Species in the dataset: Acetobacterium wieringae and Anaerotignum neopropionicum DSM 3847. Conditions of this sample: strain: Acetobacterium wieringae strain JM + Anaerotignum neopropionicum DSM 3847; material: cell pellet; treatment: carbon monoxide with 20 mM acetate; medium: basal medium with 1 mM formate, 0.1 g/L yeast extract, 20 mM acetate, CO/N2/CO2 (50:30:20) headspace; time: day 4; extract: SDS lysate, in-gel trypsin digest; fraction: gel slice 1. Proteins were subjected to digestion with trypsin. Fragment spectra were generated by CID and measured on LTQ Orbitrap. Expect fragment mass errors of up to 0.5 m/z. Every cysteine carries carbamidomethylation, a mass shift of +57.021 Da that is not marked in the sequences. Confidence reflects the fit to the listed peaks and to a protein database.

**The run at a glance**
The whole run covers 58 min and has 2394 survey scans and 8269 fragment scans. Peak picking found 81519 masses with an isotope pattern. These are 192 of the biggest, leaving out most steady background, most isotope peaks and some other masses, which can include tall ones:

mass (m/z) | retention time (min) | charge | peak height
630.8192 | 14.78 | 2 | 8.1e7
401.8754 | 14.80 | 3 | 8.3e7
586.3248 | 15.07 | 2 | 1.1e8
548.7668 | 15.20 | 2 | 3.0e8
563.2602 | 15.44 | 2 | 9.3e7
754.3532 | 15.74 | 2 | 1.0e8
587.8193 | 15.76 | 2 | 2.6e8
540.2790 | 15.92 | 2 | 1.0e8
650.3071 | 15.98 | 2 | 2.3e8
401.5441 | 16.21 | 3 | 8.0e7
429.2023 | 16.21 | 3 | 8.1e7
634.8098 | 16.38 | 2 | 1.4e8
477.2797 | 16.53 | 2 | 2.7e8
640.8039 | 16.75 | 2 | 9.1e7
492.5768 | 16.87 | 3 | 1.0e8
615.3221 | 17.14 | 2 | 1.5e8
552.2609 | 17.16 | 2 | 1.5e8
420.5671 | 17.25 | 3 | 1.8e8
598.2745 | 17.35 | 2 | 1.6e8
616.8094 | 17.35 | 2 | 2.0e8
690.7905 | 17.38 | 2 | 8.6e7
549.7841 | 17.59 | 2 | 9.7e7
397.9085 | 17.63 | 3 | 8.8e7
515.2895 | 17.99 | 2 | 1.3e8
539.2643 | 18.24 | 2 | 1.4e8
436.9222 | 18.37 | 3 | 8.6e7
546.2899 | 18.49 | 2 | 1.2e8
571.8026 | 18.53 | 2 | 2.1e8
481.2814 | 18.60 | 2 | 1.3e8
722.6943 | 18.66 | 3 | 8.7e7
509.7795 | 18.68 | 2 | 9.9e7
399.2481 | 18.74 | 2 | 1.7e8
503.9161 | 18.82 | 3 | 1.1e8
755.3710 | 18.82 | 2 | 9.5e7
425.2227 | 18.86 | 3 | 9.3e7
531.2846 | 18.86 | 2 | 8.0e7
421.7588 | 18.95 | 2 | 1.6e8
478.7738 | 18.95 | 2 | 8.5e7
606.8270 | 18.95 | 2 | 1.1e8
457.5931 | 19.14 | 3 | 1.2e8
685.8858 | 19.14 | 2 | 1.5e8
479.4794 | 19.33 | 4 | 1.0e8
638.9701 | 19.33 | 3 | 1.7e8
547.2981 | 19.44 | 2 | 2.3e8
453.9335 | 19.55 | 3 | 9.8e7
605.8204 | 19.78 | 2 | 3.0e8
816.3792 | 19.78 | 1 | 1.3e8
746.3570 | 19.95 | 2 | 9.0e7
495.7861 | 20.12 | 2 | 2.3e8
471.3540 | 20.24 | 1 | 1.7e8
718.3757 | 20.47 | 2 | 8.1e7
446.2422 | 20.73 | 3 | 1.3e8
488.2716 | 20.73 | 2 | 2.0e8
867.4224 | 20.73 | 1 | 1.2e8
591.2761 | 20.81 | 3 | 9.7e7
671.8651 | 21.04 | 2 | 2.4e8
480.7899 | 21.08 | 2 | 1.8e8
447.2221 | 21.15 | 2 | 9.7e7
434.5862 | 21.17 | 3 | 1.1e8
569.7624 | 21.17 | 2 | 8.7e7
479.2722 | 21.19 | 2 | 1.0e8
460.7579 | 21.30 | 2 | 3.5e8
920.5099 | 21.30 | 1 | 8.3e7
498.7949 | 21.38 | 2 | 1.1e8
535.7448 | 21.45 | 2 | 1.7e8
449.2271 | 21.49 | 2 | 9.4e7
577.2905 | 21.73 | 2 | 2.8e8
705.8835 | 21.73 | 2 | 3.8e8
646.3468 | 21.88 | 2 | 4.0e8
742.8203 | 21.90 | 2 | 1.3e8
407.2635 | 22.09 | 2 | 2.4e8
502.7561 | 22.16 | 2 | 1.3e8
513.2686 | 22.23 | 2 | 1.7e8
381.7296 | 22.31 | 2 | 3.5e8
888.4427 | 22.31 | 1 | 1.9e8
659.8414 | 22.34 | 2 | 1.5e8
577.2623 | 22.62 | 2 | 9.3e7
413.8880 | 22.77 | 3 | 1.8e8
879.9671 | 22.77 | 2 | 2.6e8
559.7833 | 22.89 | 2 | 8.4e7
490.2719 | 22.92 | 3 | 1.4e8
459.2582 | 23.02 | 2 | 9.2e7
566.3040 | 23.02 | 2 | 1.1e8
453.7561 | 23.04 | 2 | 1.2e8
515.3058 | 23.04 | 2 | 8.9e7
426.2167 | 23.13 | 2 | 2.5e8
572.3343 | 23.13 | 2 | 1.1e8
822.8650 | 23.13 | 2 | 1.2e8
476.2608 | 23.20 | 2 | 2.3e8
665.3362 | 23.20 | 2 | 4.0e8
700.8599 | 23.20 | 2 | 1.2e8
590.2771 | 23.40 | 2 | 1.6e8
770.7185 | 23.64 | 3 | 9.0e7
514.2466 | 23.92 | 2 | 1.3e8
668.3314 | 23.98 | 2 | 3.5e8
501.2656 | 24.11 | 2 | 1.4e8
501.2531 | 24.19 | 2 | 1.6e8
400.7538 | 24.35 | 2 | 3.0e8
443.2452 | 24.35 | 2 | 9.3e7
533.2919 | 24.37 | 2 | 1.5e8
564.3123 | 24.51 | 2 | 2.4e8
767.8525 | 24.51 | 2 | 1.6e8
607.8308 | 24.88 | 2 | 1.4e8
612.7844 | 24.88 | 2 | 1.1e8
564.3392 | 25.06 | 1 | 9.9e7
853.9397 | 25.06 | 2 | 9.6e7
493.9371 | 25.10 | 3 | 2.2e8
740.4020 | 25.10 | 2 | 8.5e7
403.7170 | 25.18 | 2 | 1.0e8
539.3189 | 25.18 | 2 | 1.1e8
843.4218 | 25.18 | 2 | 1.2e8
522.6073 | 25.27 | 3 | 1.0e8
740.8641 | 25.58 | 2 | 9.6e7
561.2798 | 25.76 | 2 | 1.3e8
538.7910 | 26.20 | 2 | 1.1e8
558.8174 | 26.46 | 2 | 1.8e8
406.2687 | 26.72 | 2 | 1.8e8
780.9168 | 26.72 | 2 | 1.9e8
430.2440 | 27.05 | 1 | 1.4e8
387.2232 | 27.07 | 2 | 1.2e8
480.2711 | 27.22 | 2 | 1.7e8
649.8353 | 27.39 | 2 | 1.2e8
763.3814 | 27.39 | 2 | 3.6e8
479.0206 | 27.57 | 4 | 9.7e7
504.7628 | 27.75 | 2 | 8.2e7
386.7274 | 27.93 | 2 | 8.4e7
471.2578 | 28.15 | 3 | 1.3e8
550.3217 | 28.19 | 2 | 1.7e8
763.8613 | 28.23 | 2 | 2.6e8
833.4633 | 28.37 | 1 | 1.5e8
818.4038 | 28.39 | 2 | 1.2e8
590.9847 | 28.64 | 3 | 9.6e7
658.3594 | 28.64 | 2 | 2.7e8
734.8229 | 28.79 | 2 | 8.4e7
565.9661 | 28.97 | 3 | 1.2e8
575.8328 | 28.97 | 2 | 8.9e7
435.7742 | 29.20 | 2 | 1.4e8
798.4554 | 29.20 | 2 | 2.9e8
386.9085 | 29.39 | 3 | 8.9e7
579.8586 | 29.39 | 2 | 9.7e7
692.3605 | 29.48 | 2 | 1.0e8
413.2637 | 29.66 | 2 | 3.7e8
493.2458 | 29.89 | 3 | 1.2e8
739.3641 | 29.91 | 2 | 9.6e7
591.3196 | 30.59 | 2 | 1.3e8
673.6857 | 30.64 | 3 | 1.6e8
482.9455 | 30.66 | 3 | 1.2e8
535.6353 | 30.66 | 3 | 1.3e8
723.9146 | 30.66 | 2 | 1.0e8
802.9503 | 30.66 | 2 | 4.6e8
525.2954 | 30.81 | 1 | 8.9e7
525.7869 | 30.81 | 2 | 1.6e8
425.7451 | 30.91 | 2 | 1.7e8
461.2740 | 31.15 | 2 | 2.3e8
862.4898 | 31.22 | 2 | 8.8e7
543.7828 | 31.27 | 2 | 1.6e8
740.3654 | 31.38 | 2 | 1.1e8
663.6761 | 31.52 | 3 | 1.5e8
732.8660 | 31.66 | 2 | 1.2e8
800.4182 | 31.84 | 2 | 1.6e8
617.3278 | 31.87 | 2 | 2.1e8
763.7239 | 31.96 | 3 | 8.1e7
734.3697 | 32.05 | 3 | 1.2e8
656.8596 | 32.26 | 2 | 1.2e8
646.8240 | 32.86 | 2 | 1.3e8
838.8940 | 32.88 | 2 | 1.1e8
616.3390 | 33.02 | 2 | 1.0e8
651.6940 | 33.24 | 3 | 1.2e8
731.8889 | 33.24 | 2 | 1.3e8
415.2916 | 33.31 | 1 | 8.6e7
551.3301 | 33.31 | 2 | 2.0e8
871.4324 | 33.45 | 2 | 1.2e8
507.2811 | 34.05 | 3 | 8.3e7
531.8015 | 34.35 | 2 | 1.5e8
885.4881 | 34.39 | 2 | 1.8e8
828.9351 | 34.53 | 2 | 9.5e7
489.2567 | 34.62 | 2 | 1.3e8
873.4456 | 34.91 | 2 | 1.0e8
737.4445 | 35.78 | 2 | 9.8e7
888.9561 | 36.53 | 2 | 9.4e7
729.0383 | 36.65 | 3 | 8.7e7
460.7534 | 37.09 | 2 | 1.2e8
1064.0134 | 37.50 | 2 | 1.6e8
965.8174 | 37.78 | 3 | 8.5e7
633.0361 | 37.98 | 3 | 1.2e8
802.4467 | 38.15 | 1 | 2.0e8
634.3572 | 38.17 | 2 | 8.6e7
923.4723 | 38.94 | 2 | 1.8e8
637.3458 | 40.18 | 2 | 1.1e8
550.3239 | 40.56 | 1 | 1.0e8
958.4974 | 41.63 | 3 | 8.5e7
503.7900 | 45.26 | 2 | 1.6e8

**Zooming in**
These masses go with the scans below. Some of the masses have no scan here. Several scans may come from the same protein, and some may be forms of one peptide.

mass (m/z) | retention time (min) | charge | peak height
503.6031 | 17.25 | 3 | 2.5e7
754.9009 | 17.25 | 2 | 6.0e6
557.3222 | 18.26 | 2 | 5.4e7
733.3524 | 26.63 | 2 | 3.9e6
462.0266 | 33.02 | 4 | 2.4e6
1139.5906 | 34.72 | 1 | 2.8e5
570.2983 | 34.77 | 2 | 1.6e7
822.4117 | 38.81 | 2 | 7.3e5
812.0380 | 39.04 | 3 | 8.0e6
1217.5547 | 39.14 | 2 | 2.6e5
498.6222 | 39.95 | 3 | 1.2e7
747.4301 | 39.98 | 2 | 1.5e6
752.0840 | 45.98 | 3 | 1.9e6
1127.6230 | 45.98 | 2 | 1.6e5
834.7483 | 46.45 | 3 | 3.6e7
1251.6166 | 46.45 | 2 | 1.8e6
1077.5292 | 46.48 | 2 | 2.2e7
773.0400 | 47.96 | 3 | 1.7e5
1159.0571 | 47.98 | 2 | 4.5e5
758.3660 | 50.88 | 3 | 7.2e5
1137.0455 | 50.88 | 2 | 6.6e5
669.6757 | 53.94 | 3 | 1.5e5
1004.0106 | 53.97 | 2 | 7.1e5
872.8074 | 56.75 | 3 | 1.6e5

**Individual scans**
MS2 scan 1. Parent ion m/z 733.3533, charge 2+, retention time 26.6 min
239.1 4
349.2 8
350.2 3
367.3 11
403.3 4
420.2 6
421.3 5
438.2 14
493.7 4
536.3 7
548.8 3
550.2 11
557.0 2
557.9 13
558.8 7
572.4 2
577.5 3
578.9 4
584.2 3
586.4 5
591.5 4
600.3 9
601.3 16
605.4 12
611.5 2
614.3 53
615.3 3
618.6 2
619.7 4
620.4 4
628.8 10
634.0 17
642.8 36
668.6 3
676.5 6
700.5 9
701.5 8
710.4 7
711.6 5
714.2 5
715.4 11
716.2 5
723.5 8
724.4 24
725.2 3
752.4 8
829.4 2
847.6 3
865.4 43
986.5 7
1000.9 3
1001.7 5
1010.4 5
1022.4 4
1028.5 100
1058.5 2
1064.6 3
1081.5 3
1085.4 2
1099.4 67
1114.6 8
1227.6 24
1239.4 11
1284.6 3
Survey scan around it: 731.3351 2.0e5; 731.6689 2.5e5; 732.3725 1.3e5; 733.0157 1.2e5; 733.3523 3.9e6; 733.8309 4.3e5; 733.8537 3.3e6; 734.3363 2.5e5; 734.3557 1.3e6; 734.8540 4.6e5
Best hit: IIGDHTDLYAQGY 98%
Assigned peaks:
239.1 4 y2
349.2 8 y3-H2O
350.2 3 unassigned
367.3 11 y3
403.3 4 unassigned
420.2 6 y4-H2O
421.3 5 unassigned
438.2 14 y4
493.7 4 unassigned
536.3 7 b5
548.8 3 unassigned
550.2 11 b10^2
557.0 2 unassigned
557.9 13 unassigned
558.8 7 unassigned
572.4 2 unassigned
577.5 3 unassigned
578.9 4 unassigned
584.2 3 y5-NH3
586.4 5 unassigned
591.5 4 unassigned
600.3 9 unassigned
601.3 16 y5
605.4 12 b11-H2O^2
611.5 2 unassigned
614.3 53 b11^2
615.3 3 unassigned
618.6 2 unassigned
619.7 4 unassigned
620.4 4 unassigned
628.8 10 unassigned
634.0 17 unassigned
642.8 36 b12^2
668.6 3 unassigned
676.5 6 unassigned
700.5 9 unassigned
701.5 8 unassigned
710.4 7 unassigned
711.6 5 unassigned
714.2 5 unassigned
715.4 11 unassigned
716.2 5 unassigned
723.5 8 unassigned
724.4 24 prec-H2O^2
725.2 3 unassigned
752.4 8 b7
829.4 2 y7
847.6 3 unassigned
865.4 43 b8
986.5 7 unassigned
1000.9 3 unassigned
1001.7 5 unassigned
1010.4 5 b9-H2O
1022.4 4 unassigned
1028.5 100 b9
1058.5 2 unassigned
1064.6 3 unassigned
1081.5 3 b10-H2O
1085.4 2 unassigned
1099.4 67 b10
1114.6 8 unassigned
1227.6 24 b11
1239.4 11 y11
1284.6 3 b12

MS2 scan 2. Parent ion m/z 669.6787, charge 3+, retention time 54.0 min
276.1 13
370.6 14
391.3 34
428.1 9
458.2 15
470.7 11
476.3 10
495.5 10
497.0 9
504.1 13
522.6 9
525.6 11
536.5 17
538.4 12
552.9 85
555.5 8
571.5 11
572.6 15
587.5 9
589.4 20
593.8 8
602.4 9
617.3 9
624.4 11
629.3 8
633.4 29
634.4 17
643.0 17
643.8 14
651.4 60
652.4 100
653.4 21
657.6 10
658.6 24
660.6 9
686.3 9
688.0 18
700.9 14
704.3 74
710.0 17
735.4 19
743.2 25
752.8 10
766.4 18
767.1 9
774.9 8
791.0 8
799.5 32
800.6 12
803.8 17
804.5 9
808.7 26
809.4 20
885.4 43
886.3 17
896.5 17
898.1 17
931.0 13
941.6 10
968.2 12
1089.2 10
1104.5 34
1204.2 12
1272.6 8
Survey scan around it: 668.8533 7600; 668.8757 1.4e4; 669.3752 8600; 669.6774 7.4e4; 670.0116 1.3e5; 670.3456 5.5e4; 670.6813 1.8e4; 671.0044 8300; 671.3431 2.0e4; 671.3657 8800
Best hit: GGTFLLNTVWDVAELDEK 99%
Assigned peaks:
276.1 13 y2
370.6 14 unassigned
391.3 34 y3
428.1 9 unassigned
458.2 15 unassigned
470.7 11 unassigned
476.3 10 b5
495.5 10 unassigned
497.0 9 unassigned
504.1 13 unassigned
522.6 9 unassigned
525.6 11 unassigned
536.5 17 b10-H2O^2
538.4 12 unassigned
552.9 85 y9^2
555.5 8 unassigned
571.5 11 unassigned
572.6 15 unassigned
587.5 9 unassigned
589.4 20 b6
593.8 8 unassigned
602.4 9 y10^2
617.3 9 unassigned
624.4 11 unassigned
629.3 8 unassigned
633.4 29 y5
634.4 17 unassigned
643.0 17 unassigned
643.8 14 unassigned
651.4 60 unassigned
652.4 100 b12^2
653.4 21 unassigned
657.6 10 unassigned
658.6 24 unassigned
660.6 9 unassigned
686.3 9 b7-NH3 or y6-H2O
688.0 18 b13^2
700.9 14 unassigned
704.3 74 y6
710.0 17 y12^2
735.4 19 unassigned
743.2 25 unassigned
752.8 10 b14^2
766.4 18 y13^2
767.1 9 unassigned
774.9 8 unassigned
791.0 8 unassigned
799.5 32 unassigned
800.6 12 unassigned
803.8 17 unassigned
804.5 9 b8
808.7 26 unassigned
809.4 20 b15^2
885.4 43 unassigned
886.3 17 unassigned
896.5 17 y15^2
898.1 17 unassigned
931.0 13 b17^2
941.6 10 unassigned
968.2 12 unassigned
1089.2 10 unassigned
1104.5 34 y9
1204.2 12 unassigned
1272.6 8 unassigned

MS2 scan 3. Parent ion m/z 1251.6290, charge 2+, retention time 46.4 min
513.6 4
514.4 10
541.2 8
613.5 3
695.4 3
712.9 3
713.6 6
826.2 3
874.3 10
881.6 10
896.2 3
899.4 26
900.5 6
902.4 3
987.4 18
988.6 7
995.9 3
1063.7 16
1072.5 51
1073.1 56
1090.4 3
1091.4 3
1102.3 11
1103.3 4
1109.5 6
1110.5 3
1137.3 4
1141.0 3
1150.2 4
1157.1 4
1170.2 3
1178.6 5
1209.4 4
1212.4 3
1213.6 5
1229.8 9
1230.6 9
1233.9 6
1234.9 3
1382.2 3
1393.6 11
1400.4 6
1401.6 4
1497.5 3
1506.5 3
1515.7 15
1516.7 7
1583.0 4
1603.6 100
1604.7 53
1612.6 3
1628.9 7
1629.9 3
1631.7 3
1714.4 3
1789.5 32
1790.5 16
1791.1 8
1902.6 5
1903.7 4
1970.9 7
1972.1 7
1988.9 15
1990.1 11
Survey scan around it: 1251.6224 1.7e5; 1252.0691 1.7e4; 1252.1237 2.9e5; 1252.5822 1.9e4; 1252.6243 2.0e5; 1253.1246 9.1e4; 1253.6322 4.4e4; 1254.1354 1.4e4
Best hit: TKEPGSLGEPLYQDICTVFYGK 90%
Assigned peaks:
513.6 4 unassigned
514.4 10 y4
541.2 8 unassigned
613.5 3 y5
695.4 3 b7-H2O
712.9 3 unassigned
713.6 6 unassigned
826.2 3 unassigned
874.3 10 y7
881.6 10 b9-H2O
896.2 3 unassigned
899.4 26 b9
900.5 6 b9 M+1
902.4 3 unassigned
987.4 18 y8
988.6 7 unassigned
995.9 3 unassigned
1063.7 16 y19-H2O^2
1072.5 51 y19^2
1073.1 56 unassigned
1090.4 3 unassigned
1091.4 3 unassigned
1102.3 11 y9
1103.3 4 y9 M+1
1109.5 6 b11
1110.5 3 b11 M+1
1137.3 4 y20^2
1141.0 3 unassigned
1150.2 4 unassigned
1157.1 4 unassigned
1170.2 3 unassigned
1178.6 5 unassigned
1209.4 4 unassigned
1212.4 3 unassigned
1213.6 5 y10-NH3
1229.8 9 unassigned
1230.6 9 y10
1233.9 6 unassigned
1234.9 3 unassigned
1382.2 3 unassigned
1393.6 11 y11
1400.4 6 unassigned
1401.6 4 unassigned
1497.5 3 unassigned
1506.5 3 unassigned
1515.7 15 b14
1516.7 7 b14 M+1
1583.0 4 unassigned
1603.6 100 y13
1604.7 53 y13 M+1
1612.6 3 unassigned
1628.9 7 b15
1629.9 3 b15 M+1
1631.7 3 unassigned
1714.4 3 unassigned
1789.5 32 y15
1790.5 16 y15 M+1
1791.1 8 unassigned
1902.6 5 unassigned
1903.7 4 unassigned
1970.9 7 b18-H2O
1972.1 7 unassigned
1988.9 15 b18
1990.1 11 unassigned

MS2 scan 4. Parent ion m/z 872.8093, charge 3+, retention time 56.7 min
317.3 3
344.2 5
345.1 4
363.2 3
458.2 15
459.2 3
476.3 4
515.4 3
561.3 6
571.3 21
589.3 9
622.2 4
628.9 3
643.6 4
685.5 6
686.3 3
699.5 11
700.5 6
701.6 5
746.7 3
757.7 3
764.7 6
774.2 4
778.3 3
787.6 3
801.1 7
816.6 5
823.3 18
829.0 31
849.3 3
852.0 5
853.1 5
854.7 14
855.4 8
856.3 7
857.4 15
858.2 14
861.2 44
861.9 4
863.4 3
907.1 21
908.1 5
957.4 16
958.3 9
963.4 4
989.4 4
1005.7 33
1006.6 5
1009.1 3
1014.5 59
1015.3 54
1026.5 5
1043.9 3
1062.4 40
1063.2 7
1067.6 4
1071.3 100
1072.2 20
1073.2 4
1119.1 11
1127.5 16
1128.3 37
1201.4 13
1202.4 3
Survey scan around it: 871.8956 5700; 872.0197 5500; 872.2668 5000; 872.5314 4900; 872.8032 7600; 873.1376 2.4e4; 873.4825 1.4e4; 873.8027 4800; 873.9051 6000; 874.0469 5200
Relative to scan 2, the neutral mass is about 609.39 Da heavier. Shared peaks include that scan's b5 and b6. Shifted by that mass, divided by the ion's charge: scan 2's y10^2 to 907.1 (y16^2 here), y12^2 to 1014.5 (y18^2 here), y13^2 to 1071.3 (y19^2 here), y15^2 to 1201.4 (y21^2 here).
Best hit: GGTFLLNTVWDVAELDEKLPASLK 90%
Assigned peaks:
317.3 3 unassigned
344.2 5 unassigned
345.1 4 unassigned
363.2 3 b4
458.2 15 b5-H2O
459.2 3 b5-H2O M+1
476.3 4 b5
515.4 3 y5
561.3 6 unassigned
571.3 21 b6-H2O
589.3 9 b6
622.2 4 unassigned
628.9 3 unassigned
643.6 4 unassigned
685.5 6 b7-H2O
686.3 3 unassigned
699.5 11 unassigned
700.5 6 unassigned
701.6 5 unassigned
746.7 3 unassigned
757.7 3 unassigned
764.7 6 unassigned
774.2 4 unassigned
778.3 3 unassigned
787.6 3 unassigned
801.1 7 unassigned
816.6 5 unassigned
823.3 18 unassigned
829.0 31 unassigned
849.3 3 unassigned
852.0 5 unassigned
853.1 5 unassigned
854.7 14 unassigned
855.4 8 unassigned
856.3 7 unassigned
857.4 15 y15^2 or b16-H2O^2
858.2 14 unassigned
861.2 44 unassigned
861.9 4 unassigned
863.4 3 unassigned
907.1 21 y16^2
908.1 5 unassigned
957.4 16 y17^2
958.3 9 unassigned
963.4 4 unassigned
989.4 4 unassigned
1005.7 33 y18-H2O^2
1006.6 5 unassigned
1009.1 3 unassigned
1014.5 59 y18^2
1015.3 54 unassigned
1026.5 5 unassigned
1043.9 3 unassigned
1062.4 40 unassigned
1063.2 7 unassigned
1067.6 4 unassigned
1071.3 100 y19^2
1072.2 20 unassigned
1073.2 4 unassigned
1119.1 11 y20-NH3^2 or y20-H2O^2
1127.5 16 y20^2
1128.3 37 unassigned
1201.4 13 y21^2
1202.4 3 unassigned

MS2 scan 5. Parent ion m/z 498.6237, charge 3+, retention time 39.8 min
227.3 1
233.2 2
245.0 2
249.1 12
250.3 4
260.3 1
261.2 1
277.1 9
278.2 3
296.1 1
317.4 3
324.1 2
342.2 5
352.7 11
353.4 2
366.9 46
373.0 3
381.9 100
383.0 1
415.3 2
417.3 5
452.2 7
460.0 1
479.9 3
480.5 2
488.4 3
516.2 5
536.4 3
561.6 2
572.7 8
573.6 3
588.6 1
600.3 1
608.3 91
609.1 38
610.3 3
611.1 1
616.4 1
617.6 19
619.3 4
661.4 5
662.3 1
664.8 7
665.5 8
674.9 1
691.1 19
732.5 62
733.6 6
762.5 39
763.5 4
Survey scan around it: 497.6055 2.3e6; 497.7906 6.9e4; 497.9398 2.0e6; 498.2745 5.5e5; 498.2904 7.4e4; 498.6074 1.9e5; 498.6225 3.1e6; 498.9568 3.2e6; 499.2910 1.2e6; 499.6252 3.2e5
Best hit: LFRPFAPEYLLK 99%
Assigned peaks:
227.3 1 unassigned
233.2 2 a2
245.0 2 unassigned
249.1 12 unassigned
250.3 4 unassigned
260.3 1 unassigned
261.2 1 unassigned
277.1 9 unassigned
278.2 3 unassigned
296.1 1 unassigned
317.4 3 unassigned
324.1 2 unassigned
342.2 5 unassigned
352.7 11 unassigned
353.4 2 unassigned
366.9 46 b6^2
373.0 3 unassigned
381.9 100 y6^2
383.0 1 unassigned
415.3 2 unassigned
417.3 5 unassigned
452.2 7 unassigned
460.0 1 unassigned
479.9 3 b8^2
480.5 2 unassigned
488.4 3 unassigned
516.2 5 unassigned
536.4 3 y4
561.6 2 unassigned
572.7 8 unassigned
573.6 3 unassigned
588.6 1 unassigned
600.3 1 unassigned
608.3 91 unassigned
609.1 38 unassigned
610.3 3 unassigned
611.1 1 unassigned
616.4 1 unassigned
617.6 19 y10^2
619.3 4 unassigned
661.4 5 b5
662.3 1 b5 M+1
664.8 7 unassigned
665.5 8 unassigned
674.9 1 unassigned
691.1 19 y11^2
732.5 62 b6
733.6 6 b6 M+1
762.5 39 y6
763.5 4 y6 M+1

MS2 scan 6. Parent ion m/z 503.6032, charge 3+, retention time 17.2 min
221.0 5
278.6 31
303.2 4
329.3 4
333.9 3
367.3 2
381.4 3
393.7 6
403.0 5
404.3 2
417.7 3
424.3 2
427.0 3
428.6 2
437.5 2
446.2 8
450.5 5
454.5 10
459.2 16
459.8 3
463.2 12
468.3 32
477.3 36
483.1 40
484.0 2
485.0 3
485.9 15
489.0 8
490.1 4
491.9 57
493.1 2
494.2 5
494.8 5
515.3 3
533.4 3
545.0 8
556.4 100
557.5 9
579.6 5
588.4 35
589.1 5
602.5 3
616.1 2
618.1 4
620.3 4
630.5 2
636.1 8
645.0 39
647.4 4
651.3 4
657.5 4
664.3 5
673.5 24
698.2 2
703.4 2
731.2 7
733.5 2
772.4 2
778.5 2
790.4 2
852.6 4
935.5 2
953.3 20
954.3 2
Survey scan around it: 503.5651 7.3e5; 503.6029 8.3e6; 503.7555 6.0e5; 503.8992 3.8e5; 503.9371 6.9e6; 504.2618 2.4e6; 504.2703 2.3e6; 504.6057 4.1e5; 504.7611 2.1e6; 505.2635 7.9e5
Best hit: YGLSSKDTTPAQIK 99%
Assigned peaks:
221.0 5 b2
278.6 31 y5^2
303.2 4 unassigned
329.3 4 unassigned
333.9 3 unassigned
367.3 2 unassigned
381.4 3 unassigned
393.7 6 unassigned
403.0 5 unassigned
404.3 2 unassigned
417.7 3 unassigned
424.3 2 unassigned
427.0 3 unassigned
428.6 2 unassigned
437.5 2 unassigned
446.2 8 unassigned
450.5 5 unassigned
454.5 10 unassigned
459.2 16 y4
459.8 3 unassigned
463.2 12 unassigned
468.3 32 b9-H2O^2
477.3 36 b9^2
483.1 40 unassigned
484.0 2 unassigned
485.0 3 unassigned
485.9 15 unassigned
489.0 8 unassigned
490.1 4 unassigned
491.9 57 unassigned
493.1 2 unassigned
494.2 5 unassigned
494.8 5 unassigned
515.3 3 unassigned
533.4 3 unassigned
545.0 8 y10^2
556.4 100 y5
557.5 9 y5 M+1
579.6 5 unassigned
588.4 35 y11^2
589.1 5 unassigned
602.5 3 unassigned
616.1 2 unassigned
618.1 4 unassigned
620.3 4 unassigned
630.5 2 unassigned
636.1 8 unassigned
645.0 39 y12^2
647.4 4 unassigned
651.3 4 unassigned
657.5 4 unassigned
664.3 5 unassigned
673.5 24 y13^2
698.2 2 unassigned
703.4 2 unassigned
731.2 7 unassigned
733.5 2 unassigned
772.4 2 unassigned
778.5 2 unassigned
790.4 2 unassigned
852.6 4 unassigned
935.5 2 unassigned
953.3 20 b9
954.3 2 b9 M+1

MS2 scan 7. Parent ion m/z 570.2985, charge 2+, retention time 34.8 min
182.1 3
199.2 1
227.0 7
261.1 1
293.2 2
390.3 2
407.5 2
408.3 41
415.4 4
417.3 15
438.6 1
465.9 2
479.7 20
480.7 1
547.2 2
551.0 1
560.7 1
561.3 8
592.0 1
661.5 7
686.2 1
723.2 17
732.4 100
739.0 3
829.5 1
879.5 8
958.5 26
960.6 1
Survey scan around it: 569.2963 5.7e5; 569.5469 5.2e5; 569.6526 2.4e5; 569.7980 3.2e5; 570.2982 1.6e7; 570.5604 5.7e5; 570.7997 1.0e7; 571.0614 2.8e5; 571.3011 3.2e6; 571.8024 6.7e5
Compared with scan 5, this peptide measures about 354.27 Da lighter. Shared peaks include scan 5's b5 and b6. Shifted by that mass: that scan's y4 to 182.1 (y1 here), y6 to 408.3 (y3 here).
Best hit: LFRPFAPEY 99%
Assigned peaks:
182.1 3 y1
199.2 1 unassigned
227.0 7 unassigned
261.1 1 unassigned
293.2 2 unassigned
390.3 2 unassigned
407.5 2 unassigned
408.3 41 y3
415.4 4 b7^2
417.3 15 b3
438.6 1 unassigned
465.9 2 unassigned
479.7 20 b8^2 or y4
480.7 1 unassigned
547.2 2 unassigned
551.0 1 unassigned
560.7 1 unassigned
561.3 8 prec-H2O^2
592.0 1 unassigned
661.5 7 b5
686.2 1 unassigned
723.2 17 y6
732.4 100 b6
739.0 3 unassigned
829.5 1 unassigned
879.5 8 y7
958.5 26 b8
960.6 1 unassigned

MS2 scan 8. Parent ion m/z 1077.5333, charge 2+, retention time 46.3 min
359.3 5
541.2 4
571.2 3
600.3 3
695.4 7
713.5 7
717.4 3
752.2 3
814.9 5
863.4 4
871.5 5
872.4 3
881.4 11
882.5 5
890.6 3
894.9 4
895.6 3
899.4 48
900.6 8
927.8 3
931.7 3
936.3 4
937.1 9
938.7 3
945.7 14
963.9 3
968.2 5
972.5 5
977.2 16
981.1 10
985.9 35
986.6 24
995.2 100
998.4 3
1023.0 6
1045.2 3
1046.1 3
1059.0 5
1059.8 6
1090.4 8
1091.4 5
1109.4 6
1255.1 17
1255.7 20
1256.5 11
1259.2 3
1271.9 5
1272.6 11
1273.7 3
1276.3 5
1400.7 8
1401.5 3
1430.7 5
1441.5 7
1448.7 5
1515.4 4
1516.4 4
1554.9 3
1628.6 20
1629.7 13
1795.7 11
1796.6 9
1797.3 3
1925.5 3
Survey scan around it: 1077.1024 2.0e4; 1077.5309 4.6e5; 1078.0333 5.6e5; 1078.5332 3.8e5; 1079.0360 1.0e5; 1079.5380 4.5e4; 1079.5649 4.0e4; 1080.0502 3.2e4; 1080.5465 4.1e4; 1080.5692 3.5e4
Against scan 3, this peptide measures about 348.19 Da lighter. The two peak together, so the shorter may have broken off the longer in the ion source. The peaks in common include scan 3's b9, b11 and b15. Moved by the same mass: that scan's y15 to 1441.5 (y12 here).
Best hit: TKEPGSLGEPLYQDICTVF 99%
Assigned peaks:
359.3 5 b3
541.2 4 unassigned
571.2 3 unassigned
600.3 3 b6
695.4 7 b7-H2O
713.5 7 b7
717.4 3 unassigned
752.2 3 b8-H2O
814.9 5 unassigned
863.4 4 unassigned
871.5 5 a9
872.4 3 unassigned
881.4 11 b9-H2O
882.5 5 unassigned
890.6 3 unassigned
894.9 4 unassigned
895.6 3 unassigned
899.4 48 b9
900.6 8 unassigned
927.8 3 unassigned
931.7 3 unassigned
936.3 4 unassigned
937.1 9 unassigned
938.7 3 unassigned
945.7 14 b17^2
963.9 3 unassigned
968.2 5 unassigned
972.5 5 unassigned
977.2 16 unassigned
981.1 10 unassigned
985.9 35 b18-H2O^2
986.6 24 unassigned
995.2 100 b18^2
998.4 3 unassigned
1023.0 6 unassigned
1045.2 3 unassigned
1046.1 3 unassigned
1059.0 5 unassigned
1059.8 6 unassigned
1090.4 8 unassigned
1091.4 5 unassigned
1109.4 6 b11
1255.1 17 unassigned
1255.7 20 y10 or b12-NH3
1256.5 11 unassigned
1259.2 3 unassigned
1271.9 5 unassigned
1272.6 11 b12
1273.7 3 b12 M+1
1276.3 5 unassigned
1400.7 8 b13
1401.5 3 unassigned
1430.7 5 unassigned
1441.5 7 y12
1448.7 5 unassigned
1515.4 4 unassigned
1516.4 4 unassigned
1554.9 3 y13
1628.6 20 b15
1629.7 13 b15 M+1
1795.7 11 y16
1796.6 9 y16 M+1
1797.3 3 unassigned
1925.5 3 unassigned

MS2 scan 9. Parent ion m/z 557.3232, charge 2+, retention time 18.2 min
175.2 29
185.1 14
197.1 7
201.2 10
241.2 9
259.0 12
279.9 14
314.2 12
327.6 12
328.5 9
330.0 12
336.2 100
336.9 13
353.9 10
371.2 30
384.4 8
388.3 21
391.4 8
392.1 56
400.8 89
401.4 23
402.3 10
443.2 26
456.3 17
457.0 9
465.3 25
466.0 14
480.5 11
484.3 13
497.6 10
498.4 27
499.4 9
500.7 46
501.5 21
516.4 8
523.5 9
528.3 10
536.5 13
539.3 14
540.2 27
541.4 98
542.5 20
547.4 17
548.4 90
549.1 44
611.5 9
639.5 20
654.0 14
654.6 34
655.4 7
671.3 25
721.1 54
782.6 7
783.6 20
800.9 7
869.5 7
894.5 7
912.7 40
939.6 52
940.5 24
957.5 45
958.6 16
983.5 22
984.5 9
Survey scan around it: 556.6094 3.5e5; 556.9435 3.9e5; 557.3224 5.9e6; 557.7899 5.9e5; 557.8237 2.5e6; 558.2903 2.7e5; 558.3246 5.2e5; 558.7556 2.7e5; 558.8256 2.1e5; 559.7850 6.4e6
Best hit: IAEEIGLGRR 99%
Assigned peaks:
175.2 29 y1
185.1 14 b2
197.1 7 unassigned
201.2 10 unassigned
241.2 9 unassigned
259.0 12 unassigned
279.9 14 y5^2
314.2 12 b3
327.6 12 unassigned
328.5 9 unassigned
330.0 12 unassigned
336.2 100 y6^2
336.9 13 unassigned
353.9 10 unassigned
371.2 30 y3-NH3
384.4 8 unassigned
388.3 21 y3
391.4 8 unassigned
392.1 56 unassigned
400.8 89 y7^2
401.4 23 unassigned
402.3 10 unassigned
443.2 26 b4
456.3 17 unassigned
457.0 9 unassigned
465.3 25 y8^2
466.0 14 unassigned
480.5 11 unassigned
484.3 13 y4-NH3
497.6 10 unassigned
498.4 27 unassigned
499.4 9 unassigned
500.7 46 y9^2
501.5 21 unassigned
516.4 8 unassigned
523.5 9 unassigned
528.3 10 unassigned
536.5 13 unassigned
539.3 14 unassigned
540.2 27 unassigned
541.4 98 unassigned
542.5 20 unassigned
547.4 17 unassigned
548.4 90 prec-H2O^2
549.1 44 unassigned
611.5 9 unassigned
639.5 20 unassigned
654.0 14 unassigned
654.6 34 unassigned
655.4 7 unassigned
671.3 25 y6
721.1 54 unassigned
782.6 7 y7-H2O
783.6 20 b8
800.9 7 unassigned
869.5 7 unassigned
894.5 7 unassigned
912.7 40 unassigned
939.6 52 b9
940.5 24 b9 M+1
957.5 45 unassigned
958.6 16 unassigned
983.5 22 unassigned
984.5 9 unassigned

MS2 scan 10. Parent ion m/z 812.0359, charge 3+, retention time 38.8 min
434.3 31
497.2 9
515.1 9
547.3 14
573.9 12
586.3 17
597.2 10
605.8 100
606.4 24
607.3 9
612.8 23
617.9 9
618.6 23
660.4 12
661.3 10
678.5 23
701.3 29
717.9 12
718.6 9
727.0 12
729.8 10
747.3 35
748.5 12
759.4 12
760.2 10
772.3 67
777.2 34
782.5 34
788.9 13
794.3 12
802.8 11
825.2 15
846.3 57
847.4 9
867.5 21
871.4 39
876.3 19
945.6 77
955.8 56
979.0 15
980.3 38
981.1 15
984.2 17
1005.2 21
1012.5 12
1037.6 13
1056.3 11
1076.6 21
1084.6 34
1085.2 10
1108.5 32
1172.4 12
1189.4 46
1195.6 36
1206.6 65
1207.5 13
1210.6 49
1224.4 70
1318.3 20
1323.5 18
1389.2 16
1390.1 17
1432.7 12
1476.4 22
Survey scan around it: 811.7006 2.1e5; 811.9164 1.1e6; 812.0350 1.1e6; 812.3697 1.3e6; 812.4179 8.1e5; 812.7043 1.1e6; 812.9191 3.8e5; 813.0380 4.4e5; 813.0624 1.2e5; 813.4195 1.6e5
Best hit: EACNPFYDKVPEIVADYM(ox)EK 99%
Assigned peaks:
434.3 31 unassigned
497.2 9 unassigned
515.1 9 unassigned
547.3 14 unassigned
573.9 12 unassigned
586.3 17 y4
597.2 10 unassigned
605.8 100 y10^2
606.4 24 unassigned
607.3 9 unassigned
612.8 23 b10^2
617.9 9 unassigned
618.6 23 unassigned
660.4 12 unassigned
661.3 10 unassigned
678.5 23 unassigned
701.3 29 y5
717.9 12 unassigned
718.6 9 unassigned
727.0 12 unassigned
729.8 10 unassigned
747.3 35 unassigned
748.5 12 unassigned
759.4 12 unassigned
760.2 10 unassigned
772.3 67 y6
777.2 34 y13^2
782.5 34 b13^2
788.9 13 unassigned
794.3 12 unassigned
802.8 11 unassigned
825.2 15 unassigned
846.3 57 unassigned
847.4 9 unassigned
867.5 21 b15^2
871.4 39 y7
876.3 19 unassigned
945.6 77 unassigned
955.8 56 unassigned
979.0 15 unassigned
980.3 38 y16^2 or b8-NH3
981.1 15 unassigned
984.2 17 unassigned
1005.2 21 unassigned
1012.5 12 unassigned
1037.6 13 y17^2
1056.3 11 unassigned
1076.6 21 unassigned
1084.6 34 unassigned
1085.2 10 unassigned
1108.5 32 unassigned
1172.4 12 unassigned
1189.4 46 unassigned
1195.6 36 unassigned
1206.6 65 unassigned
1207.5 13 unassigned
1210.6 49 y10
1224.4 70 b10
1318.3 20 unassigned
1323.5 18 unassigned
1389.2 16 unassigned
1390.1 17 unassigned
1432.7 12 b12-H2O
1476.4 22 unassigned

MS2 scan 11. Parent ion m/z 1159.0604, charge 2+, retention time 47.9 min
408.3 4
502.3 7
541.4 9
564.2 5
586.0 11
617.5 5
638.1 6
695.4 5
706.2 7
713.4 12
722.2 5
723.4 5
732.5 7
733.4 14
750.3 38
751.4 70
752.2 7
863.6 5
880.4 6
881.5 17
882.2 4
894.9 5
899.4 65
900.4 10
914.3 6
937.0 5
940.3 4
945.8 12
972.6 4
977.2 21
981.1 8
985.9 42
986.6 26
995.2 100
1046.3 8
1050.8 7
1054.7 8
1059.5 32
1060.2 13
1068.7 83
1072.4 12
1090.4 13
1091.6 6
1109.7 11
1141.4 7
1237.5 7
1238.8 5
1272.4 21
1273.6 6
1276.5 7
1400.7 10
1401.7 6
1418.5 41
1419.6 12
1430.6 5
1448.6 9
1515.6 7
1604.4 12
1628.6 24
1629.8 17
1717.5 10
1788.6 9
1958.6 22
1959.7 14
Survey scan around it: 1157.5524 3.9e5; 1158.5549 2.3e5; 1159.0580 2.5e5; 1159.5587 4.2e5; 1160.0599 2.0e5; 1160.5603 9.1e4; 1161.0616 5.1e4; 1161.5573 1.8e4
Compared with scan 8, the neutral mass is about 163.05 Da heavier. Recurring here: that scan's b7, b9, b12, b13, b15 and b18^2. Moved by the same mass: that scan's y12 to 1604.4 (y13 here), y13 to 1717.5 (y14 here), y16 to 1958.6 (y17 here).
Best hit: TKEPGSLGEPLYQDICTVFY 99%
Assigned peaks:
408.3 4 unassigned
502.3 7 unassigned
541.4 9 unassigned
564.2 5 unassigned
586.0 11 unassigned
617.5 5 unassigned
638.1 6 unassigned
695.4 5 b7-H2O
706.2 7 unassigned
713.4 12 b7
722.2 5 unassigned
723.4 5 unassigned
732.5 7 unassigned
733.4 14 unassigned
750.3 38 unassigned
751.4 70 unassigned
752.2 7 unassigned
863.6 5 unassigned
880.4 6 unassigned
881.5 17 b9-H2O
882.2 4 unassigned
894.9 5 b16^2
899.4 65 b9
900.4 10 b9 M+1
914.3 6 unassigned
937.0 5 unassigned
940.3 4 unassigned
945.8 12 unassigned
972.6 4 unassigned
977.2 21 unassigned
981.1 8 unassigned
985.9 42 b18-H2O^2
986.6 26 unassigned
995.2 100 b18^2
1046.3 8 unassigned
1050.8 7 unassigned
1054.7 8 unassigned
1059.5 32 b19-H2O^2
1060.2 13 unassigned
1068.7 83 b19^2
1072.4 12 unassigned
1090.4 13 unassigned
1091.6 6 unassigned
1109.7 11 unassigned
1141.4 7 unassigned
1237.5 7 unassigned
1238.8 5 unassigned
1272.4 21 b12
1273.6 6 b12 M+1
1276.5 7 unassigned
1400.7 10 b13
1401.7 6 b13 M+1
1418.5 41 y11
1419.6 12 y11 M+1
1430.6 5 unassigned
1448.6 9 unassigned
1515.6 7 b14
1604.4 12 y13
1628.6 24 b15
1629.8 17 b15 M+1
1717.5 10 y14
1788.6 9 b16
1958.6 22 y17
1959.7 14 y17 M+1

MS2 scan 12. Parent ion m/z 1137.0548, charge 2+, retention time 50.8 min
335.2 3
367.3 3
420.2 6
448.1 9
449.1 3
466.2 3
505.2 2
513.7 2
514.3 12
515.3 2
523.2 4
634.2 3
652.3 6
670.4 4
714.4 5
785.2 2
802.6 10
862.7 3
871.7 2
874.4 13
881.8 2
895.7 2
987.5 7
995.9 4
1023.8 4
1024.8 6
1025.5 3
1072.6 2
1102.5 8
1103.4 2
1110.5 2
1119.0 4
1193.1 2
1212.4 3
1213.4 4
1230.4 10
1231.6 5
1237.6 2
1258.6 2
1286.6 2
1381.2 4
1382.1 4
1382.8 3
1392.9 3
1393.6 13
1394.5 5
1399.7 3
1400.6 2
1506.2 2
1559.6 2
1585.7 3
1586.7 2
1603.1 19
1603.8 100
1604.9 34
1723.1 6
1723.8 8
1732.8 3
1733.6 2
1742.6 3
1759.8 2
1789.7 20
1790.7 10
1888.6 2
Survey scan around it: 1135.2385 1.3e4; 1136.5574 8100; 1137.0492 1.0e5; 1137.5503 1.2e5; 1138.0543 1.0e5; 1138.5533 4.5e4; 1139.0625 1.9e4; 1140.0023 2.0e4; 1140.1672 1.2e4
Compared with scan 3, this peptide measures about 229.15 Da lighter. Shared peaks include that scan's y4, y7, y8, y9, y10, y11, y13 and y15. Moved by the same mass: scan 3's b9 to 670.4 (b7 here), b14 to 1286.6 (b12 here), b15 to 1399.7 (b13 here), b18 to 1759.8 (b16 here).
Best hit: EPGSLGEPLYQDICTVFYGK 90%
Assigned peaks:
335.2 3 unassigned
367.3 3 y3
420.2 6 unassigned
448.1 9 unassigned
449.1 3 unassigned
466.2 3 b5-H2O
505.2 2 unassigned
513.7 2 unassigned
514.3 12 y4
515.3 2 y4 M+1
523.2 4 b6-H2O
634.2 3 unassigned
652.3 6 b7-H2O
670.4 4 b7
714.4 5 y6
785.2 2 unassigned
802.6 10 y13^2
862.7 3 unassigned
871.7 2 unassigned
874.4 13 y7
881.8 2 unassigned
895.7 2 unassigned
987.5 7 y8
995.9 4 unassigned
1023.8 4 unassigned
1024.8 6 unassigned
1025.5 3 b10-H2O
1072.6 2 unassigned
1102.5 8 y9
1103.4 2 y9 M+1
1110.5 2 unassigned
1119.0 4 unassigned
1193.1 2 unassigned
1212.4 3 unassigned
1213.4 4 unassigned
1230.4 10 y10
1231.6 5 y10 M+1
1237.6 2 unassigned
1258.6 2 unassigned
1286.6 2 b12
1381.2 4 unassigned
1382.1 4 unassigned
1382.8 3 unassigned
1392.9 3 unassigned
1393.6 13 y11
1394.5 5 y11 M+1
1399.7 3 b13
1400.6 2 b13 M+1
1506.2 2 unassigned
1559.6 2 b14
1585.7 3 y13-H2O
1586.7 2 unassigned
1603.1 19 unassigned
1603.8 100 y13
1604.9 34 y13 M+1
1723.1 6 unassigned
1723.8 8 unassigned
1732.8 3 y14
1733.6 2 y14 M+1
1742.6 3 unassigned
1759.8 2 b16
1789.7 20 y15
1790.7 10 y15 M+1
1888.6 2 unassigned

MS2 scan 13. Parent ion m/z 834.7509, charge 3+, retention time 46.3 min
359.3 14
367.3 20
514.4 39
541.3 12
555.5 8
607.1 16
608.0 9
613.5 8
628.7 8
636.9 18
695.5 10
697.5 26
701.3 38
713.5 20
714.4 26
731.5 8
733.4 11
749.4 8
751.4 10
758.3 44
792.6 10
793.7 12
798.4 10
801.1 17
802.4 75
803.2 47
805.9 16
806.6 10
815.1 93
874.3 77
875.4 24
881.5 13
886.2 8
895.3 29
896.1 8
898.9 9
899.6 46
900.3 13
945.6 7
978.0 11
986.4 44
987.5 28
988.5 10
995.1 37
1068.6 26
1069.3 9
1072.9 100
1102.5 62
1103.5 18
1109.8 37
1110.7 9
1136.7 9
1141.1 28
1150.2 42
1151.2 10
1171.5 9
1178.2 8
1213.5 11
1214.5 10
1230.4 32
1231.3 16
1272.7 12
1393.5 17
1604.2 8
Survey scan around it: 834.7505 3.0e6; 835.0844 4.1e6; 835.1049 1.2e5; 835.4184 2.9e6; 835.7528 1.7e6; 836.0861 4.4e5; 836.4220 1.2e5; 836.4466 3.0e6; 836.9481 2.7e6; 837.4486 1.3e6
Same neutral mass as scan 3, at another charge and at about the same time. Shared peaks include that scan's b9, b11, y4, y5, y7, y9, y10 and y19^2.
Best hit: TKEPGSLGEPLYQDICTVFYGK 99%
Assigned peaks:
359.3 14 b3
367.3 20 y3
514.4 39 y4
541.3 12 unassigned
555.5 8 b11^2
607.1 16 unassigned
608.0 9 unassigned
613.5 8 y5
628.7 8 unassigned
636.9 18 b12^2
695.5 10 b7-H2O
697.5 26 y11^2 or y6-NH3
701.3 38 b13^2
713.5 20 b7
714.4 26 y6
731.5 8 unassigned
733.4 11 unassigned
749.4 8 b14-H2O^2
751.4 10 unassigned
758.3 44 b14^2
792.6 10 unassigned
793.7 12 unassigned
798.4 10 unassigned
801.1 17 y21^3
802.4 75 y13^2
803.2 47 unassigned
805.9 16 unassigned
806.6 10 unassigned
815.1 93 b15^2
874.3 77 y7
875.4 24 y7 M+1
881.5 13 b9-H2O
886.2 8 b16-H2O^2
895.3 29 b16^2 or y15^2
896.1 8 unassigned
898.9 9 unassigned
899.6 46 b9
900.3 13 unassigned
945.6 7 b17^2
978.0 11 unassigned
986.4 44 unassigned
987.5 28 unassigned
988.5 10 unassigned
995.1 37 b18^2
1068.6 26 b19^2
1069.3 9 unassigned
1072.9 100 y19^2
1102.5 62 y9
1103.5 18 y9 M+1
1109.8 37 b11
1110.7 9 b11 M+1
1136.7 9 unassigned
1141.1 28 b20-H2O^2
1150.2 42 b20^2
1151.2 10 unassigned
1171.5 9 unassigned
1178.2 8 unassigned
1213.5 11 unassigned
1214.5 10 unassigned
1230.4 32 y10
1231.3 16 y10 M+1
1272.7 12 b12
1393.5 17 unassigned
1604.2 8 unassigned

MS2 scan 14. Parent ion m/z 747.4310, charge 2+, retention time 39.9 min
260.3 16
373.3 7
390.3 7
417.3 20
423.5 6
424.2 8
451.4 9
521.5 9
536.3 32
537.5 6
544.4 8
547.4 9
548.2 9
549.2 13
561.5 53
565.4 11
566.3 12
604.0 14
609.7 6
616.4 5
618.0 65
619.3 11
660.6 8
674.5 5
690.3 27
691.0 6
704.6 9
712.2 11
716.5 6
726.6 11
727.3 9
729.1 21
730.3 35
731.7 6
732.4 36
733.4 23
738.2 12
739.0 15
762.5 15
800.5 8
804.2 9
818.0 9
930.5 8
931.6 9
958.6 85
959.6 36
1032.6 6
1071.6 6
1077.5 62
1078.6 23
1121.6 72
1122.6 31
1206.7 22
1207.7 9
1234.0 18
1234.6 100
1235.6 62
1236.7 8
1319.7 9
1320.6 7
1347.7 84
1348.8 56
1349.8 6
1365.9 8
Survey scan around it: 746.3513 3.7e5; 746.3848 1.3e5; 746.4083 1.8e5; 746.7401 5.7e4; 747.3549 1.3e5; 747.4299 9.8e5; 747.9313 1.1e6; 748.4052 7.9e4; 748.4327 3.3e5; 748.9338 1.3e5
Same neutral mass as scan 5, at another charge and at about the same time. Recurring here: scan 5's b6, y4, y6 and y11^2.
Best hit: LFRPFAPEYLLK 99%
Assigned peaks:
260.3 16 y2
373.3 7 y3
390.3 7 unassigned
417.3 20 b3 or y7^2
423.5 6 unassigned
424.2 8 unassigned
451.4 9 unassigned
521.5 9 unassigned
536.3 32 y4
537.5 6 unassigned
544.4 8 unassigned
547.4 9 unassigned
548.2 9 unassigned
549.2 13 unassigned
561.5 53 b9^2
565.4 11 unassigned
566.3 12 unassigned
604.0 14 unassigned
609.7 6 unassigned
616.4 5 unassigned
618.0 65 unassigned
619.3 11 unassigned
660.6 8 unassigned
674.5 5 b11^2
690.3 27 unassigned
691.0 6 y11^2
704.6 9 unassigned
712.2 11 unassigned
716.5 6 unassigned
726.6 11 unassigned
727.3 9 unassigned
729.1 21 unassigned
730.3 35 unassigned
731.7 6 unassigned
732.4 36 b6
733.4 23 unassigned
738.2 12 prec-H2O^2
739.0 15 unassigned
762.5 15 y6
800.5 8 unassigned
804.2 9 unassigned
818.0 9 unassigned
930.5 8 a8
931.6 9 unassigned
958.6 85 b8
959.6 36 b8 M+1
1032.6 6 unassigned
1071.6 6 unassigned
1077.5 62 y9
1078.6 23 y9 M+1
1121.6 72 b9
1122.6 31 b9 M+1
1206.7 22 unassigned
1207.7 9 unassigned
1234.0 18 unassigned
1234.6 100 b10
1235.6 62 b10 M+1
1236.7 8 unassigned
1319.7 9 a11
1320.6 7 unassigned
1347.7 84 b11
1348.8 56 b11 M+1
1349.8 6 unassigned
1365.9 8 unassigned

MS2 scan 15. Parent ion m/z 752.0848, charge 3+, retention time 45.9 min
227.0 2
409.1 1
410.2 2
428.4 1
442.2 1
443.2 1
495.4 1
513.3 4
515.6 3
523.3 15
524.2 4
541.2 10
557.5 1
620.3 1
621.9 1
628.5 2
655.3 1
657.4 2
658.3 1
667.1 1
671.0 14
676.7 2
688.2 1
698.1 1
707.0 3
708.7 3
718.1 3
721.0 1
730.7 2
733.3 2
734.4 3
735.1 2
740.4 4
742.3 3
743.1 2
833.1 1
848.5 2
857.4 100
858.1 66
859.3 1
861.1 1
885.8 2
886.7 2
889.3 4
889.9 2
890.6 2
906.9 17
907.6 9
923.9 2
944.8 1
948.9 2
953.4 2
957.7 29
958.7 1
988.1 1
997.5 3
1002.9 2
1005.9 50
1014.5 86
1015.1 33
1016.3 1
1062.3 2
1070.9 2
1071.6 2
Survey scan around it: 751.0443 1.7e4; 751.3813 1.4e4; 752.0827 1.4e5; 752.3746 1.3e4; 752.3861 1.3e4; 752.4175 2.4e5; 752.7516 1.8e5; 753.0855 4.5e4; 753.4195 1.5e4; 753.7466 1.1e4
Against scan 4, the neutral mass is about 362.17 Da lighter. The peaks in common include that scan's y5, y16^2, y17^2 and y18^2.
Best hit: LLNTVWDVAELDEKLPASLK 99%
Assigned peaks:
227.0 2 unassigned
409.1 1 unassigned
410.2 2 unassigned
428.4 1 unassigned
442.2 1 unassigned
443.2 1 unassigned
495.4 1 unassigned
513.3 4 a5
515.6 3 y5
523.3 15 b5-H2O
524.2 4 unassigned
541.2 10 b5
557.5 1 unassigned
620.3 1 unassigned
621.9 1 unassigned
628.5 2 unassigned
655.3 1 unassigned
657.4 2 unassigned
658.3 1 unassigned
667.1 1 unassigned
671.0 14 y18-H2O^3 or y18-NH3^3
676.7 2 unassigned
688.2 1 unassigned
698.1 1 unassigned
707.0 3 y13^2
708.7 3 unassigned
718.1 3 unassigned
721.0 1 unassigned
730.7 2 unassigned
733.3 2 unassigned
734.4 3 unassigned
735.1 2 unassigned
740.4 4 unassigned
742.3 3 unassigned
743.1 2 unassigned
833.1 1 unassigned
848.5 2 unassigned
857.4 100 y15^2
858.1 66 unassigned
859.3 1 unassigned
861.1 1 unassigned
885.8 2 unassigned
886.7 2 unassigned
889.3 4 unassigned
889.9 2 unassigned
890.6 2 unassigned
906.9 17 y16^2
907.6 9 unassigned
923.9 2 unassigned
944.8 1 unassigned
948.9 2 unassigned
953.4 2 unassigned
957.7 29 y17^2
958.7 1 unassigned
988.1 1 unassigned
997.5 3 unassigned
1002.9 2 unassigned
1005.9 50 unassigned
1014.5 86 y18^2
1015.1 33 unassigned
1016.3 1 unassigned
1062.3 2 unassigned
1070.9 2 unassigned
1071.6 2 unassigned

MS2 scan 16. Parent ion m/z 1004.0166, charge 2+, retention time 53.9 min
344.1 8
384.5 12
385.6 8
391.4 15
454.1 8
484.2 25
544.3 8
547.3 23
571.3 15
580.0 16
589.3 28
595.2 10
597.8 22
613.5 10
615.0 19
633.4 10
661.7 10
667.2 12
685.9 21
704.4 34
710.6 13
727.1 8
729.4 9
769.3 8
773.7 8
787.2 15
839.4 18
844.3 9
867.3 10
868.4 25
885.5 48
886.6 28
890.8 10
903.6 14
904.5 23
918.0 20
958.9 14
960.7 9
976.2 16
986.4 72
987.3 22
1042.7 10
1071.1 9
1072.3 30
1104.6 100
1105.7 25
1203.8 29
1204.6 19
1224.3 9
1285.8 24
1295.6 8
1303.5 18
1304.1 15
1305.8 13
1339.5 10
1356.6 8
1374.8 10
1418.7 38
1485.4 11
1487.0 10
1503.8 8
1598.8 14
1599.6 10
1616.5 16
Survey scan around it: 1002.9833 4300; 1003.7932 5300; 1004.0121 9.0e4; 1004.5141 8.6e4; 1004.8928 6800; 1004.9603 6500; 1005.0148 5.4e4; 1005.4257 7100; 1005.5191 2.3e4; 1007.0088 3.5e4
Same neutral mass as scan 2, in a different charge state and at about the same time. Recurring here: that scan's b6, y5, y6 and y9.
Best hit: GGTFLLNTVWDVAELDEK 90%
Assigned peaks:
344.1 8 unassigned
384.5 12 unassigned
385.6 8 unassigned
391.4 15 unassigned
454.1 8 unassigned
484.2 25 unassigned
544.3 8 unassigned
547.3 23 unassigned
571.3 15 b6-H2O
580.0 16 unassigned
589.3 28 b6
595.2 10 unassigned
597.8 22 unassigned
613.5 10 unassigned
615.0 19 unassigned
633.4 10 y5
661.7 10 unassigned
667.2 12 unassigned
685.9 21 unassigned
704.4 34 y6
710.6 13 unassigned
727.1 8 unassigned
729.4 9 unassigned
769.3 8 unassigned
773.7 8 unassigned
787.2 15 b8-NH3
839.4 18 unassigned
844.3 9 unassigned
867.3 10 unassigned
868.4 25 unassigned
885.5 48 b9-H2O
886.6 28 b9-H2O M+1
890.8 10 unassigned
903.6 14 b9
904.5 23 unassigned
918.0 20 unassigned
958.9 14 unassigned
960.7 9 unassigned
976.2 16 unassigned
986.4 72 unassigned
987.3 22 unassigned
1042.7 10 unassigned
1071.1 9 unassigned
1072.3 30 unassigned
1104.6 100 y9
1105.7 25 y9 M+1
1203.8 29 y10
1204.6 19 unassigned
1224.3 9 unassigned
1285.8 24 unassigned
1295.6 8 unassigned
1303.5 18 b12
1304.1 15 unassigned
1305.8 13 unassigned
1339.5 10 unassigned
1356.6 8 b13-H2O
1374.8 10 b13
1418.7 38 y12
1485.4 11 unassigned
1487.0 10 unassigned
1503.8 8 b14
1598.8 14 b15-H2O
1599.6 10 unassigned
1616.5 16 unassigned

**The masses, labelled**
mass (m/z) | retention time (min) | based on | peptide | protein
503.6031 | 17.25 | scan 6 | YGLSSKDTTPAQIK | nifJ
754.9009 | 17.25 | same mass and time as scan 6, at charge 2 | YGLSSKDTTPAQIK | nifJ
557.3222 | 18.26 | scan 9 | IAEEIGLGRR | nifJ
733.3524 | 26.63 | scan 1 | IIGDHTDLYAQGY | nifJ
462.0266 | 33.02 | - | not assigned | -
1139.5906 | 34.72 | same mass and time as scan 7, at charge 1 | LFRPFAPEY | nifJ
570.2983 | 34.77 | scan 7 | LFRPFAPEY | nifJ
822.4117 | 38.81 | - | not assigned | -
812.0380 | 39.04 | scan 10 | EACNPFYDKVPEIVADYM(ox)EK | nifJ
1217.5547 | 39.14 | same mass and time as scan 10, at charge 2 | EACNPFYDKVPEIVADYM(ox)EK | nifJ
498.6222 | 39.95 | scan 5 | LFRPFAPEYLLK | nifJ
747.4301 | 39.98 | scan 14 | LFRPFAPEYLLK | nifJ
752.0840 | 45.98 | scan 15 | LLNTVWDVAELDEKLPASLK | nifJ
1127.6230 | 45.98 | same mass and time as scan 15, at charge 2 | LLNTVWDVAELDEKLPASLK | nifJ
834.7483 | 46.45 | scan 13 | TKEPGSLGEPLYQDICTVFYGK | nifJ
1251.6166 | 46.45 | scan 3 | TKEPGSLGEPLYQDICTVFYGK | nifJ
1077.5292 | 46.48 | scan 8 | TKEPGSLGEPLYQDICTVF | nifJ
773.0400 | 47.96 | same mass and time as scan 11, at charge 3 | TKEPGSLGEPLYQDICTVFY | nifJ
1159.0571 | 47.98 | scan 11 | TKEPGSLGEPLYQDICTVFY | nifJ
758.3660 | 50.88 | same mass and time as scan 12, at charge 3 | EPGSLGEPLYQDICTVFYGK | nifJ
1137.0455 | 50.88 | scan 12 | EPGSLGEPLYQDICTVFYGK | nifJ
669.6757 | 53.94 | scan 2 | GGTFLLNTVWDVAELDEK | nifJ
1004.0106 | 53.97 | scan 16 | GGTFLLNTVWDVAELDEK | nifJ
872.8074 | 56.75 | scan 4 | GGTFLLNTVWDVAELDEKLPASLK | nifJ

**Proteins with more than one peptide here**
- Scans 1, 2, 3, 4, 5, 6, 7, 8, 9, 10, 11, 12, 13, 14, 15 and 16: 13 peptides of Pyruvate:ferredoxin oxidoreductase (nifJ, A0A1F2PLS7). These scans cover residues 230-249, 304-315, 330-351, 362-375, 439-451, 506-529 and 547-556 of its 1174 residues.